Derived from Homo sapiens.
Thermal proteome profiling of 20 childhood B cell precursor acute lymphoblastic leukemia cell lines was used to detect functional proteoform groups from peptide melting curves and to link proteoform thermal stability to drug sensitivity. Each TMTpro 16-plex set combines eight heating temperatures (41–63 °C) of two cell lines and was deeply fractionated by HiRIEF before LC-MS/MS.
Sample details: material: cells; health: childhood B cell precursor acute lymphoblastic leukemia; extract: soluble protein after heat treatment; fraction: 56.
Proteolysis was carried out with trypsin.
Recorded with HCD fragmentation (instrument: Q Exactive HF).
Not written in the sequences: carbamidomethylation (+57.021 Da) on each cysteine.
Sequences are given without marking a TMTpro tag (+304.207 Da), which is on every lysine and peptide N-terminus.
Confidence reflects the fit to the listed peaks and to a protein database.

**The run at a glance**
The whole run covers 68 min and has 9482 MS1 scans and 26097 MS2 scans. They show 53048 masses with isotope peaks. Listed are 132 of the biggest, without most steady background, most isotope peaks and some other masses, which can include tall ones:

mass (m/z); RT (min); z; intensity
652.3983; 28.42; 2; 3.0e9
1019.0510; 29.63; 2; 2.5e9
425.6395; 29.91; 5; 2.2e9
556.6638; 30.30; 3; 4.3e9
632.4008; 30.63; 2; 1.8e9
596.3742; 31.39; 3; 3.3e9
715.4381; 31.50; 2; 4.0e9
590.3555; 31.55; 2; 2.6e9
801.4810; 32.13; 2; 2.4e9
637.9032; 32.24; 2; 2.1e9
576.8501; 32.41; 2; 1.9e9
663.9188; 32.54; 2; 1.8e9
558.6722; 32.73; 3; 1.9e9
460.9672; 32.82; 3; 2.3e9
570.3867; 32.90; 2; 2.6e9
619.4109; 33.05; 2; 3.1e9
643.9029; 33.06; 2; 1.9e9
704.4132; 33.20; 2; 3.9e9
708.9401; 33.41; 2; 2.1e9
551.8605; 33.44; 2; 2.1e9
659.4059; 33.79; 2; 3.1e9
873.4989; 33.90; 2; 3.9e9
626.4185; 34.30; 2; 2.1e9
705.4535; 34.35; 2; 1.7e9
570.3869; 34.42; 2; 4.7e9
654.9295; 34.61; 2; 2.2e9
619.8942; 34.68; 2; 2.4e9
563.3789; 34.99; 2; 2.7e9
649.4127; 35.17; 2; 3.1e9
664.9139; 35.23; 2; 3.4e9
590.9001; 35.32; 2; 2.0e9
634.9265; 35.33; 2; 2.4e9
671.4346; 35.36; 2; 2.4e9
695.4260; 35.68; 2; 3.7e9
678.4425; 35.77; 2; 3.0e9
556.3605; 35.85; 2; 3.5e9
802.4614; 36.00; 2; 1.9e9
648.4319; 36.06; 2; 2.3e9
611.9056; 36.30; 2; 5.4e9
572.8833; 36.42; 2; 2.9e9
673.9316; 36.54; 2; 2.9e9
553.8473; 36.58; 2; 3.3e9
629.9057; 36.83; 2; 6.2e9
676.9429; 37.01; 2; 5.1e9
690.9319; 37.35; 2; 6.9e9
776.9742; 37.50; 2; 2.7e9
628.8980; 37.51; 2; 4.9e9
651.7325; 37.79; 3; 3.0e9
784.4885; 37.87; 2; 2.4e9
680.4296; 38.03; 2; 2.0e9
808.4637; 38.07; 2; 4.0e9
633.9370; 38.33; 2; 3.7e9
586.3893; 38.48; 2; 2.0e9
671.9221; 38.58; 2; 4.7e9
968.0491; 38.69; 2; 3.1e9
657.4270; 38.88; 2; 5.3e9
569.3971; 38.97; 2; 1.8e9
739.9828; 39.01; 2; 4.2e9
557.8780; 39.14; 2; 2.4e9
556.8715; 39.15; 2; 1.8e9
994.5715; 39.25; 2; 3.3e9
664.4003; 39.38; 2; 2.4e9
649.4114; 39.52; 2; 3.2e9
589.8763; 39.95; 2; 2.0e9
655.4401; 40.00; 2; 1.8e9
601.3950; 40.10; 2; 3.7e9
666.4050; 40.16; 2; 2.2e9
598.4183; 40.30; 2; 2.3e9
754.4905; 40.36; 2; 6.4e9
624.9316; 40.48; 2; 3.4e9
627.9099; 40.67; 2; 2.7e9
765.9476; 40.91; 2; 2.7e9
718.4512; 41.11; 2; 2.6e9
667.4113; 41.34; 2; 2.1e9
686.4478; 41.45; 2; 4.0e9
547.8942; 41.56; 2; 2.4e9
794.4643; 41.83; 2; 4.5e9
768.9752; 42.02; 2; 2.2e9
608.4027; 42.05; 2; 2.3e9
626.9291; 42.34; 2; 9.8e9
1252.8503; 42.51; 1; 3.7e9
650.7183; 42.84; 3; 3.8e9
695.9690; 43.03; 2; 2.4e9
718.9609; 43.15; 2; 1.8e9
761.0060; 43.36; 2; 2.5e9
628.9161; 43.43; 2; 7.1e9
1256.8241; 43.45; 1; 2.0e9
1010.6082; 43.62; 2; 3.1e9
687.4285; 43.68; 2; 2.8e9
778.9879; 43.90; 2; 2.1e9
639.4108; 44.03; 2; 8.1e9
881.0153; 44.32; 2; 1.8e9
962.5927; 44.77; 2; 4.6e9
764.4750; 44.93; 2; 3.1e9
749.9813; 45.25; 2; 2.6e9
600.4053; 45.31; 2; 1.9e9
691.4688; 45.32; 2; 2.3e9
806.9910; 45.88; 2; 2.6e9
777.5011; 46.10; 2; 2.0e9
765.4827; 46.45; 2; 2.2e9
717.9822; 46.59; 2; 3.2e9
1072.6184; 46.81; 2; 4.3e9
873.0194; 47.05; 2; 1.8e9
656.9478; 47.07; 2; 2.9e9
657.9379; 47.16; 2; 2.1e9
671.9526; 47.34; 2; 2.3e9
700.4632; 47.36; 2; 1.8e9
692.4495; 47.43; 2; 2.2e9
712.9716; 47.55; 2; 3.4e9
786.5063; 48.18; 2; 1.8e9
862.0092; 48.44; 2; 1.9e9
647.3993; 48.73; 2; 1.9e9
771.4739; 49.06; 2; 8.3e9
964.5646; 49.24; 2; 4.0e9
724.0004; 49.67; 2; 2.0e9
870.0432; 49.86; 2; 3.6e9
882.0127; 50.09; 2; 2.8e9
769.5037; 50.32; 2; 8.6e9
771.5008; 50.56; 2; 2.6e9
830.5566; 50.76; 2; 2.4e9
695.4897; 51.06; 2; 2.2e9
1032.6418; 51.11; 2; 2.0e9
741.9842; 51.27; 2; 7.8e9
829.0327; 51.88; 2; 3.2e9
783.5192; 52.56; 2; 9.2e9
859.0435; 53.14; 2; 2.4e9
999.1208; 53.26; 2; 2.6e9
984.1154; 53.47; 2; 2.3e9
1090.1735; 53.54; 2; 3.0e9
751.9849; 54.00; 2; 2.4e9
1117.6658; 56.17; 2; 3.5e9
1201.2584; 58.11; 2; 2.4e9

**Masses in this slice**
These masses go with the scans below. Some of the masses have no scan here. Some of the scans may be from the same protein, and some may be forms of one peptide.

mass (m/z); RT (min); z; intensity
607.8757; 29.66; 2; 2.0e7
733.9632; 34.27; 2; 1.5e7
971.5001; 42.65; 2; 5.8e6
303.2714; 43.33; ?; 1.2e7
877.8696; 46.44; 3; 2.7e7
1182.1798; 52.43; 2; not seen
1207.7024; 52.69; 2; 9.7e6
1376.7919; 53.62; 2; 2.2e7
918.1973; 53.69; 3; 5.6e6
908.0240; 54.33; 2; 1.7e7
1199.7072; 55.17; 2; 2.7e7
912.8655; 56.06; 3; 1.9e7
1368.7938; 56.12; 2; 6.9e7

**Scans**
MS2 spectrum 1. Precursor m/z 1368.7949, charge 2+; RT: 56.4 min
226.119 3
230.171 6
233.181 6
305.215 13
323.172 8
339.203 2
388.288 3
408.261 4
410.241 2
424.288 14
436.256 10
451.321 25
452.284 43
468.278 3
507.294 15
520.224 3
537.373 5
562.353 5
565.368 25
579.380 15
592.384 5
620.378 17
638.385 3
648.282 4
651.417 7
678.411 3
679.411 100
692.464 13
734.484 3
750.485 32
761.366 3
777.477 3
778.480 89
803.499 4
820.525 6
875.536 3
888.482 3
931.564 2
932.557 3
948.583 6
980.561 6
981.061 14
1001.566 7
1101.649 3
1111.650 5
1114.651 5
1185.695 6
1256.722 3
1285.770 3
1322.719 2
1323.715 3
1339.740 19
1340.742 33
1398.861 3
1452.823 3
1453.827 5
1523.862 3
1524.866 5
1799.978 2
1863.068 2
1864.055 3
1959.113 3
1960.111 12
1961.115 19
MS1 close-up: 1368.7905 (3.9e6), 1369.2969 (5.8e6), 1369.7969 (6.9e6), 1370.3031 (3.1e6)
Assigned peaks: 451.321 is y1, 579.380 is y2, 692.464 is y3, 820.525 is y4, 948.583 is y5, 1111.650 is y6, 1339.740 is y8, 1452.823 is y9, 1523.862 is y10, 1959.113 is y14, 452.284 is b1, 565.368 is b2, 679.411 is b3, 778.480 is b4, 875.536 is b5, 562.353 is y2-NH3, 803.499 is y4-NH3, 931.564 is y5-NH3, 1322.719 is y8-NH3, 424.288 is a1, 537.373 is a2, 651.417 is a3, 750.485 is a4, 226.119 is internal-PQ, 323.172 is internal-PPQ, 339.203 is internal-PQI, 410.241 is internal-PQIA, 436.256 is internal-PPQI, 507.294 is internal-PPQIA, 520.224 is internal-PMYQ, 620.378 is internal-PPQIAL, 648.282 is internal-PMYQQ, 761.366 is internal-PMYQQL, 305.215 is cleaved tag, 1323.715 is y8-NH3+i
Top hit: FINVPPQIALPMYQQLQK [0.99]

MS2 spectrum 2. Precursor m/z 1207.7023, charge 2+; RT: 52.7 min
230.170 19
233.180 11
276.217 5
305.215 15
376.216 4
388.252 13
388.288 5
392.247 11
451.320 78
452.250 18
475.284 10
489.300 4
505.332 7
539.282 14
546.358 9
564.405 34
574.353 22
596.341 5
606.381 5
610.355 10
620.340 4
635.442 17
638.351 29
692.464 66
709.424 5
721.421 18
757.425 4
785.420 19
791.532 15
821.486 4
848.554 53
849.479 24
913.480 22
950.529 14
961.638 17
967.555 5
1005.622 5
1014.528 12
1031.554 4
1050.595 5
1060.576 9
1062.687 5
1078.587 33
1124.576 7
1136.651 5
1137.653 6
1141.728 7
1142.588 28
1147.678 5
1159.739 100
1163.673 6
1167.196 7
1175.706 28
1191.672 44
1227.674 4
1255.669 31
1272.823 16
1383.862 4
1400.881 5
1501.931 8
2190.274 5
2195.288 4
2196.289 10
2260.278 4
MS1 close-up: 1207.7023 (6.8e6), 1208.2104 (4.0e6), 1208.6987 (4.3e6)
Assigned peaks: 451.320 is y1, 564.405 is y2, 635.442 is y3, 692.464 is y4, 791.532 is y5, 848.554 is y6, 961.638 is y7, 1062.687 is y8, 1159.739 is y9, 1272.823 is y10, 1400.881 is y11, 1501.931 is y12, 452.250 is b1, 539.282 is b2, 638.351 is b3, 785.420 is b4, 913.480 is b5, 1014.528 is b6, 1142.588 is b7, 1255.669 is b8, 1141.728 is y9-H2O, 1383.862 is y11-NH3, 475.284 is b2-CH4SO, 574.353 is b3-CH4SO, 620.340 is b3-H2O, 721.421 is b4-CH4SO, 849.479 is b5-CH4SO, 950.529 is b6-CH4SO, 1078.587 is b7-CH4SO, 1124.576 is b7-H2O, 1191.672 is b8-CH4SO, 610.355 is a3, 757.425 is a4, 1227.674 is a8, 1175.706 is prec-CH4SO²⁺, 305.215 is cleaved tag
Top hit: M(ox)SVFQTQLPTLGVGALK [0.99]

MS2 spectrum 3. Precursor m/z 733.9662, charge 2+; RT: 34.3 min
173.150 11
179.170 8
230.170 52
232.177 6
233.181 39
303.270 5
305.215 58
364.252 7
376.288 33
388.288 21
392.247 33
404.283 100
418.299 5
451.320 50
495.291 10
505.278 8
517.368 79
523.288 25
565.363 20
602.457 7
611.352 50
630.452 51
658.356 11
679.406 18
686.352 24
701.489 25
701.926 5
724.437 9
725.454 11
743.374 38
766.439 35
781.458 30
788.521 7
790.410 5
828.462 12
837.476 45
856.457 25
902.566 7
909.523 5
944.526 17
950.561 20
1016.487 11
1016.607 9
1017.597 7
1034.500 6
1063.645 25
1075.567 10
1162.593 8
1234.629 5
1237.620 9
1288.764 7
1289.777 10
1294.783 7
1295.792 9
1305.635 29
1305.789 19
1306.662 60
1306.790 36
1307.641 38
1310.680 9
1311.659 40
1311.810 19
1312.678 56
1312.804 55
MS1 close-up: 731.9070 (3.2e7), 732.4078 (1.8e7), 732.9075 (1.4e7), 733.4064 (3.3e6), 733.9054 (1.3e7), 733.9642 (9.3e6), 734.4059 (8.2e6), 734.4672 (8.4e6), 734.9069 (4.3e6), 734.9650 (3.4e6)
Assigned peaks: 451.320 is y1, 565.363 is y2, 679.406 is y3, 766.439 is y4, 837.476 is y5, 950.561 is y6, 1063.645 is y7, 404.283 is b1, 517.368 is b2, 630.452 is b3, 701.489 is b4, 788.521 is b5, 902.566 is b6, 1016.607 is b7, 376.288 is a1, 602.457 is a3, 725.454 is prec-NH3²⁺, 305.215 is cleaved tag
Top hit: VLIASNNK [0.99]

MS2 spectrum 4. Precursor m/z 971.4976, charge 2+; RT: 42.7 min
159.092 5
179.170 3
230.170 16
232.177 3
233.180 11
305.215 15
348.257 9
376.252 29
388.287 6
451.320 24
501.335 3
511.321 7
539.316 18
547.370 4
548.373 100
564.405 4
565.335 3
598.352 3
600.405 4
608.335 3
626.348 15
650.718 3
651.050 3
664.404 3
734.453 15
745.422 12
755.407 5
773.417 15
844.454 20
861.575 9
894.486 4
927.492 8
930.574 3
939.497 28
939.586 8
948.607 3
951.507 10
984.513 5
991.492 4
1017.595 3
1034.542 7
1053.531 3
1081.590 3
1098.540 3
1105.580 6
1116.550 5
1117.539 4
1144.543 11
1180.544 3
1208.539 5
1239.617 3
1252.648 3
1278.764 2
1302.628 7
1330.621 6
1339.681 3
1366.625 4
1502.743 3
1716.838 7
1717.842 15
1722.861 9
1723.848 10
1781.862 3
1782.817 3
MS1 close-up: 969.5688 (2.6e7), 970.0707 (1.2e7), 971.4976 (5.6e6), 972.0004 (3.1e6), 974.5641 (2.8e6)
Assigned peaks: 451.320 is y1, 548.373 is y2, 734.453 is y3, 894.486 is y4, 951.507 is y5, 1098.540 is y6, 376.252 is b1, 539.316 is b2, 626.348 is b3, 773.417 is b4, 844.454 is b5, 991.492 is b6, 1208.539 is b8, 1034.542 is y6-CH4SO, 1105.580 is y7-CH4SO, 1252.648 is y8-CH4SO, 1339.681 is y9-CH4SO, 1502.743 is y10-CH4SO, 608.335 is b3-H2O, 755.407 is b4-H2O, 927.492 is b6-CH4SO, 984.513 is b7-CH4SO, 1144.543 is b8-CH4SO, 1330.621 is b9-CH4SO, 348.257 is a1, 511.321 is a2, 598.352 is a3, 745.422 is a4, 1180.544 is a8, 939.497 is prec-CH4SO²⁺, 159.092 is imm W, 305.215 is cleaved tag
Top hit: AYSFAM(ox)GCWPK [0.99]

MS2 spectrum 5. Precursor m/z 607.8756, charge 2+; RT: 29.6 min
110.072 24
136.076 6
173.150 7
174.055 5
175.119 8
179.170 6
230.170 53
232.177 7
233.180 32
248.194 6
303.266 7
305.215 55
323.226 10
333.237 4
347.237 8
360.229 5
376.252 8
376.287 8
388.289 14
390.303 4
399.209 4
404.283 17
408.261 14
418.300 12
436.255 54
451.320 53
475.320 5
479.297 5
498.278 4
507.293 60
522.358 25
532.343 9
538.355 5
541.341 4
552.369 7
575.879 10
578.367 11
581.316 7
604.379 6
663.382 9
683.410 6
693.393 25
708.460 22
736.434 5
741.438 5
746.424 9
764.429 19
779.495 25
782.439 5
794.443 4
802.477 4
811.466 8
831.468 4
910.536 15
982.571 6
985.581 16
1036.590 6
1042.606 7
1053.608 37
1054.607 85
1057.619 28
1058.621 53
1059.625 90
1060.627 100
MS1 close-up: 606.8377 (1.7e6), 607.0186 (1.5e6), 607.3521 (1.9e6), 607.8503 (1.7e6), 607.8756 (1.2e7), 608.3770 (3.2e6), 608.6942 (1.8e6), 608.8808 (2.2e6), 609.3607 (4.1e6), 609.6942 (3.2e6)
Assigned peaks: nothing assigned
Top hit: no confident match

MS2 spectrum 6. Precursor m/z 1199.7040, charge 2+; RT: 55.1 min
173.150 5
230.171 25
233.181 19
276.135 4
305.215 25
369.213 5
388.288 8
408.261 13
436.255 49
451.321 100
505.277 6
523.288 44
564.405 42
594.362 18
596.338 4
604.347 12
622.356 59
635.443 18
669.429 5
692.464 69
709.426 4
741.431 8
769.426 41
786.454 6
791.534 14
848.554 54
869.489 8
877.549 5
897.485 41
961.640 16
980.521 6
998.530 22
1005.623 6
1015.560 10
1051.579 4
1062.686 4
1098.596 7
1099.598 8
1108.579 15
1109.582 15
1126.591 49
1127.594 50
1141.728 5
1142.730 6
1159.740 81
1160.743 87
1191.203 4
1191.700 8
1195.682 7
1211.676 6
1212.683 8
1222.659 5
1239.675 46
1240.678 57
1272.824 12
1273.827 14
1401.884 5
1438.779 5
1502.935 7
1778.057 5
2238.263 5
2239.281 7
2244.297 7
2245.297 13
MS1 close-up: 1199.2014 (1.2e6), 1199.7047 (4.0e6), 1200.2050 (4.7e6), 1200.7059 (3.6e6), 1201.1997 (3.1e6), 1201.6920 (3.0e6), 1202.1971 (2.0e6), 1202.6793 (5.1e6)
Relative to scan 2, the neutral mass is about 16.00 Da lighter. Shared peaks include scan 2's y3, y4, y5, y6, y7, y8, y9 and y10. Moved by the same mass: that scan's b1 to 436.255, b2 to 523.288, b3 to 622.356, b4 to 769.426, b5 to 897.485.
Assigned peaks: 451.321 is y1, 564.405 is y2, 635.443 is y3, 692.464 is y4, 791.534 is y5, 848.554 is y6, 961.640 is y7, 1062.686 is y8, 1159.740 is y9, 1272.824 is y10, 436.255 is b1, 523.288 is b2, 622.356 is b3, 769.426 is b4, 897.485 is b5, 998.530 is b6, 1126.591 is b7, 1239.675 is b8, 1141.728 is y9-H2O, 505.277 is b2-H2O, 604.347 is b3-H2O, 980.521 is b6-H2O, 1108.579 is b7-H2O, 1222.659 is b8-NH3, 408.261 is a1, 594.362 is a3, 741.431 is a4, 869.489 is a5, 1098.596 is a7, 1211.676 is a8, 1191.203 is prec-NH3²⁺, 276.135 is internal-FQ, 369.213 is internal-PTLG, 305.215 is cleaved tag, 1099.598 is a7+i, 1109.582 is b7-H2O+i, 1127.594 is b7+i, 1142.730 is y9-H2O+i, 1160.743 is y9+i, 1191.700 is prec-NH3²⁺+i, 1212.683 is a8+i, 1240.678 is b8+i, 1273.827 is y10+i
Top hit: MSVFQTQLPTLGVGALK [0.99]

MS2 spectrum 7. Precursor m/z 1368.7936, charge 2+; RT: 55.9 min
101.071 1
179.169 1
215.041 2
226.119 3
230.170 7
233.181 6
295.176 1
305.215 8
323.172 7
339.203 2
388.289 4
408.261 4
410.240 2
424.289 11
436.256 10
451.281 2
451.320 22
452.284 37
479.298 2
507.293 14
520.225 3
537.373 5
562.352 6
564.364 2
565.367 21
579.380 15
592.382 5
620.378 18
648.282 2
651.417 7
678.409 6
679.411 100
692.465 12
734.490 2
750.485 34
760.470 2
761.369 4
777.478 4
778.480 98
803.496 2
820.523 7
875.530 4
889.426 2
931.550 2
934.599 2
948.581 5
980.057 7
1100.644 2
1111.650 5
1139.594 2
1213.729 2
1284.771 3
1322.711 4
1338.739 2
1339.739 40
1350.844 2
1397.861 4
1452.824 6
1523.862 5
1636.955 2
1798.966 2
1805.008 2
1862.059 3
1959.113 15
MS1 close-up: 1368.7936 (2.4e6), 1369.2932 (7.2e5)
The same precursor as scan 1 and at about the same time. Recurring here: scan 1's y3, y4, y5, y6, y8, y9, y10 and y14.
Assigned peaks: 451.320 is y1, 579.380 is y2, 692.465 is y3, 820.523 is y4, 948.581 is y5, 1111.650 is y6, 1339.739 is y8, 1452.824 is y9, 1523.862 is y10, 1636.955 is y11, 1862.059 is y13, 1959.113 is y14, 980.057 is y14²⁺, 452.284 is b1, 565.367 is b2, 679.411 is b3, 778.480 is b4, 875.530 is b5, 1100.644 is b7, 1213.729 is b8, 1284.771 is b9, 1397.861 is b10, 562.352 is y2-NH3, 803.496 is y4-NH3, 931.550 is y5-NH3, 1322.711 is y8-NH3, 760.470 is b4-H2O, 424.289 is a1, 537.373 is a2, 651.417 is a3, 750.485 is a4, 226.119 is internal-PQ, 323.172 is internal-PPQ, 339.203 is internal-PQI, 410.240 is internal-PQIA, 436.256 is internal-PPQI, 507.293 is internal-PPQIA, 520.225 is internal-PMYQ, 620.378 is internal-PPQIAL, 648.282 is internal-PMYQQ, 761.369 is internal-PMYQQL, 101.071 is imm Q, 305.215 is cleaved tag
Top hit: FINVPPQIALPMYQQLQK [0.99]

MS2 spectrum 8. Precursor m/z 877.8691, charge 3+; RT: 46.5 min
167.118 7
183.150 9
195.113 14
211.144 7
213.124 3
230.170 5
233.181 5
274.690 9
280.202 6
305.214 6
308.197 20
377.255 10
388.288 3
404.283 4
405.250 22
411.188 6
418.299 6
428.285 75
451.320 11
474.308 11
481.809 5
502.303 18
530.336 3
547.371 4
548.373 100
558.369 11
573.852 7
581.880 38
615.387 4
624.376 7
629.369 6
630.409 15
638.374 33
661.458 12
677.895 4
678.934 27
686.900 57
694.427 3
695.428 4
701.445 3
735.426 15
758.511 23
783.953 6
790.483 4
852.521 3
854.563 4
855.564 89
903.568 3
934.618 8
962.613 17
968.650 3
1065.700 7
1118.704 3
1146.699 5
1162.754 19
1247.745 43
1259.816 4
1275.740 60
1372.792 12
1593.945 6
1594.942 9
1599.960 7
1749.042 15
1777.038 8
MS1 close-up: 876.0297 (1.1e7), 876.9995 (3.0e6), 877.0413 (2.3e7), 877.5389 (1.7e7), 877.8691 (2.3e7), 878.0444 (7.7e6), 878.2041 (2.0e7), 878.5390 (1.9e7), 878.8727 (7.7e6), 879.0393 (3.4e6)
Assigned peaks: 451.320 is y1, 548.373 is y2, 274.690 is y2²⁺, 661.458 is y3, 758.511 is y4, 855.564 is y5, 428.285 is y5²⁺, 968.650 is y6, 1065.700 is y7, 1162.754 is y8, 581.880 is y8²⁺, 1259.816 is y9, 630.409 is y9²⁺, 678.934 is y10²⁺, 558.369 is b2, 962.613 is b6, 481.809 is b6²⁺, 530.336 is b7²⁺, 1146.699 is b8, 573.852 is b8²⁺, 1275.740 is b9, 638.374 is b9²⁺, 1372.792 is b10, 686.900 is b10²⁺, 735.426 is b11²⁺, 783.953 is b12²⁺, 1777.038 is b14, 629.369 is b9-H2O²⁺, 677.895 is b10-H2O²⁺, 934.618 is a6, 1118.704 is a8, 1247.745 is a9, 1749.042 is a14, 167.118 is internal-PP-CO, 183.150 is internal-PL-CO, 195.113 is internal-PP, 211.144 is internal-PL, 308.197 is internal-PPL, 405.250 is internal-PPPL, 411.188 is internal-PSEP, 502.303 is internal-PPPLP, 615.387 is internal-PPLPPL, 305.214 is cleaved tag
Top hit: PRPPPLPSEPPPPLPPLPK [0.99]

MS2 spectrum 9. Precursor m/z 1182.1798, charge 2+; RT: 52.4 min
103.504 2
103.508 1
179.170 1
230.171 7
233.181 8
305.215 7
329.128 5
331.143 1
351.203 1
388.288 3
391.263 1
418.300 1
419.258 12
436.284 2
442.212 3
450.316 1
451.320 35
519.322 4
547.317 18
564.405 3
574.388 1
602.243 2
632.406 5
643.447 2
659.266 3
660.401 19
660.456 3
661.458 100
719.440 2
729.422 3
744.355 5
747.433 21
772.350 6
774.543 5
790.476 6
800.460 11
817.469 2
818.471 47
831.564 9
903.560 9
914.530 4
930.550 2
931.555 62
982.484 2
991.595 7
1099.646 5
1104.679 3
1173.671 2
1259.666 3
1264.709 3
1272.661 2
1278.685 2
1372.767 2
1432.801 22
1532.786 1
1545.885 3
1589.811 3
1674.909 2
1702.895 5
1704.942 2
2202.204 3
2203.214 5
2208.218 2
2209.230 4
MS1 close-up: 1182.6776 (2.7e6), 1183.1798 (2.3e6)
Assigned peaks: 451.320 is y1, 564.405 is y2, 661.458 is y3, 774.543 is y4, 831.564 is y5, 991.595 is y6, 1104.679 is y7, 1264.709 is y8, 1432.801 is y10, 1545.885 is y11, 419.258 is b1, 547.317 is b2, 660.401 is b3, 747.433 is b4, 818.471 is b5, 931.555 is b6, 1099.646 is b8, 1259.666 is b9, 1372.767 is b10, 1532.786 is b11, 1589.811 is b12, 1702.895 is b13, 643.447 is y3-H2O, 729.422 is b4-H2O, 800.460 is b5-H2O, 914.530 is b6-NH3, 391.263 is a1, 519.322 is a2, 632.406 is a3, 719.440 is a4, 790.476 is a5, 903.560 is a6, 1674.909 is a13, 1173.671 is prec-NH3²⁺, 329.128 is internal-PAC, 331.143 is internal-LCG, 442.212 is internal-LPAC, 602.243 is internal-PACLC, 659.266 is internal-PACLCG, 305.215 is cleaved tag
Top hit: NQLSALPACLCGLPLK [0.99]

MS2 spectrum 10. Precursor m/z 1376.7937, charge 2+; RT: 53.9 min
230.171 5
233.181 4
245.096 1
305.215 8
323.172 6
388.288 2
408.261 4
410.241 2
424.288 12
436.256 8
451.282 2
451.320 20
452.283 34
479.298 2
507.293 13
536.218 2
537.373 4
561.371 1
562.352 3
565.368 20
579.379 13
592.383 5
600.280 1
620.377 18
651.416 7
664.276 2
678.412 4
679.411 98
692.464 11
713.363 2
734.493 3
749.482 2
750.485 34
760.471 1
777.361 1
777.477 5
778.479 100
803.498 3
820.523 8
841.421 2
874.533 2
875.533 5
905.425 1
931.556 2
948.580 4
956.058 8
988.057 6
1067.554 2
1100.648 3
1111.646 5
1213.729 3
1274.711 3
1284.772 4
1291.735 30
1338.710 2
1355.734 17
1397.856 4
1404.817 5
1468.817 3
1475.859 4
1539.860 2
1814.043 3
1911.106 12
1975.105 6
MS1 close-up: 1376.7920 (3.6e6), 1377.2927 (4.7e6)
Relative to scan 1, the neutral mass is about 16.00 Da heavier. The peaks in common include that scan's b4, b5, y1, y2, y3, y4, y5 and y6. Shifted by that mass: scan 1's y8 to 1355.734, y9 to 1468.817, y10 to 1539.860, y14 to 1975.105.
Assigned peaks: 451.320 is y1, 579.379 is y2, 692.464 is y3, 820.523 is y4, 948.580 is y5, 1111.646 is y6, 1355.734 is y8, 1468.817 is y9, 1539.860 is y10, 1975.105 is y14, 988.057 is y14²⁺, 452.283 is b1, 565.368 is b2, 679.411 is b3, 778.479 is b4, 875.533 is b5, 1100.648 is b7, 1213.729 is b8, 1284.772 is b9, 1397.856 is b10, 561.371 is y2-H2O, 562.352 is y2-NH3, 803.498 is y4-NH3, 931.556 is y5-NH3, 1291.735 is y8-CH4SO, 1338.710 is y8-NH3, 1404.817 is y9-CH4SO, 1475.859 is y10-CH4SO, 1814.043 is y13-CH4SO, 1911.106 is y14-CH4SO, 956.058 is y14-CH4SO²⁺, 760.471 is b4-H2O, 424.288 is a1, 537.373 is a2, 651.416 is a3, 750.485 is a4, 245.096 is internal-PM(ox), 323.172 is internal-PPQ, 410.241 is internal-PQIA, 436.256 is internal-PPQI, 507.293 is internal-PPQIA, 536.218 is internal-PM(ox)YQ, 620.377 is internal-PPQIAL, 664.276 is internal-PM(ox)YQQ, 777.361 is internal-PM(ox)YQQL, 305.215 is cleaved tag
Top hit: FINVPPQIALPM(ox)YQQLQK [0.99]

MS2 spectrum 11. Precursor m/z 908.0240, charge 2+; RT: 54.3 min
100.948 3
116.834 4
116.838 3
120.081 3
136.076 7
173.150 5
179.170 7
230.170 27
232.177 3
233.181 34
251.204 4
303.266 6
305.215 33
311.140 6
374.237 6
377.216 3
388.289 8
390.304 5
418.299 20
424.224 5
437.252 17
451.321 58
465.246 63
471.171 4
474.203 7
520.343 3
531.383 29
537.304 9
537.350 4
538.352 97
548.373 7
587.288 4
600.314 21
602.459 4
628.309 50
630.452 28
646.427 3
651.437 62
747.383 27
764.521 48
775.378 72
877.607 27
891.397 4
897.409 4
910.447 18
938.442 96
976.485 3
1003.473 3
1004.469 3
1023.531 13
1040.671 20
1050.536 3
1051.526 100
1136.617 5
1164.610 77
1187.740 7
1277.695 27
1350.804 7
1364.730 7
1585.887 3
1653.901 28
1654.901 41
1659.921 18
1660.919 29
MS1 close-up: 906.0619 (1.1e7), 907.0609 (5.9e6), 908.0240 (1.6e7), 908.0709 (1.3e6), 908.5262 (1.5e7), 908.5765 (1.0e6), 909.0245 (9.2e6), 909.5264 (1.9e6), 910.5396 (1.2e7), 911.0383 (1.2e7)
Assigned peaks: 451.321 is y1, 538.352 is y2, 651.437 is y3, 764.521 is y4, 877.607 is y5, 1040.671 is y6, 1187.740 is y7, 1350.804 is y8, 465.246 is b1, 628.309 is b2, 775.378 is b3, 938.442 is b4, 1051.526 is b5, 1164.610 is b6, 1277.695 is b7, 1364.730 is b8, 520.343 is y2-H2O, 437.252 is a1, 600.314 is a2, 747.383 is a3, 910.447 is a4, 1023.531 is a5, 1136.617 is a6, 311.140 is internal-YF, 424.224 is internal-FYL, 474.203 is internal-YFY, 537.304 is internal-FYLL, 587.288 is internal-YFYL, 120.081 is imm F, 136.076 is imm Y, 305.215 is cleaved tag
Top hit: CYFYLLISK [0.99]

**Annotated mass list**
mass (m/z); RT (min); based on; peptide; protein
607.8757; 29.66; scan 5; not assigned; -
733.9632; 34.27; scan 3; VLIASNNK; LRCH1 (or a close relative)
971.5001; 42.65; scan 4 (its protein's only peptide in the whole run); AYSFAM(ox)GCWPK; ERI3 (rests on one peptide)
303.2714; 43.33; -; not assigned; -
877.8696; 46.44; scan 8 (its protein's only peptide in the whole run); PRPPPLPSEPPPPLPPLPK; CCNT1 (rests on one peptide)
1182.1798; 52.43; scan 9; NQLSALPACLCGLPLK; LRCH1
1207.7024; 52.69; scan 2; M(ox)SVFQTQLPTLGVGALK; SEC24A
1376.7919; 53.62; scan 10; FINVPPQIALPM(ox)YQQLQK; BCCIP
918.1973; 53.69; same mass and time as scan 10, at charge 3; FINVPPQIALPM(ox)YQQLQK; BCCIP
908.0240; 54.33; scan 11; CYFYLLISK; BCCIP
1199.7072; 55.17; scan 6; MSVFQTQLPTLGVGALK; SEC24A
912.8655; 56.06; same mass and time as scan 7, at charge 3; FINVPPQIALPMYQQLQK; BCCIP
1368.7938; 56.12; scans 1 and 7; FINVPPQIALPMYQQLQK; BCCIP

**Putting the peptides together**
- Scans 1, 7, 10 and 11: 2 peptides of BRCA2 and CDKN1A-interacting protein (BCCIP, Q9P287). These scans cover residues 184-201 and 216-224 of its 314 residues.
- Scans 3 and 9: 2 peptides of Leucine-rich repeat and calponin homology domain-containing protein 1 (LRCH1, Q9Y2L9). These scans cover residues 153-176 of its 728 residues. 1 of the peptides could also come from a close relative.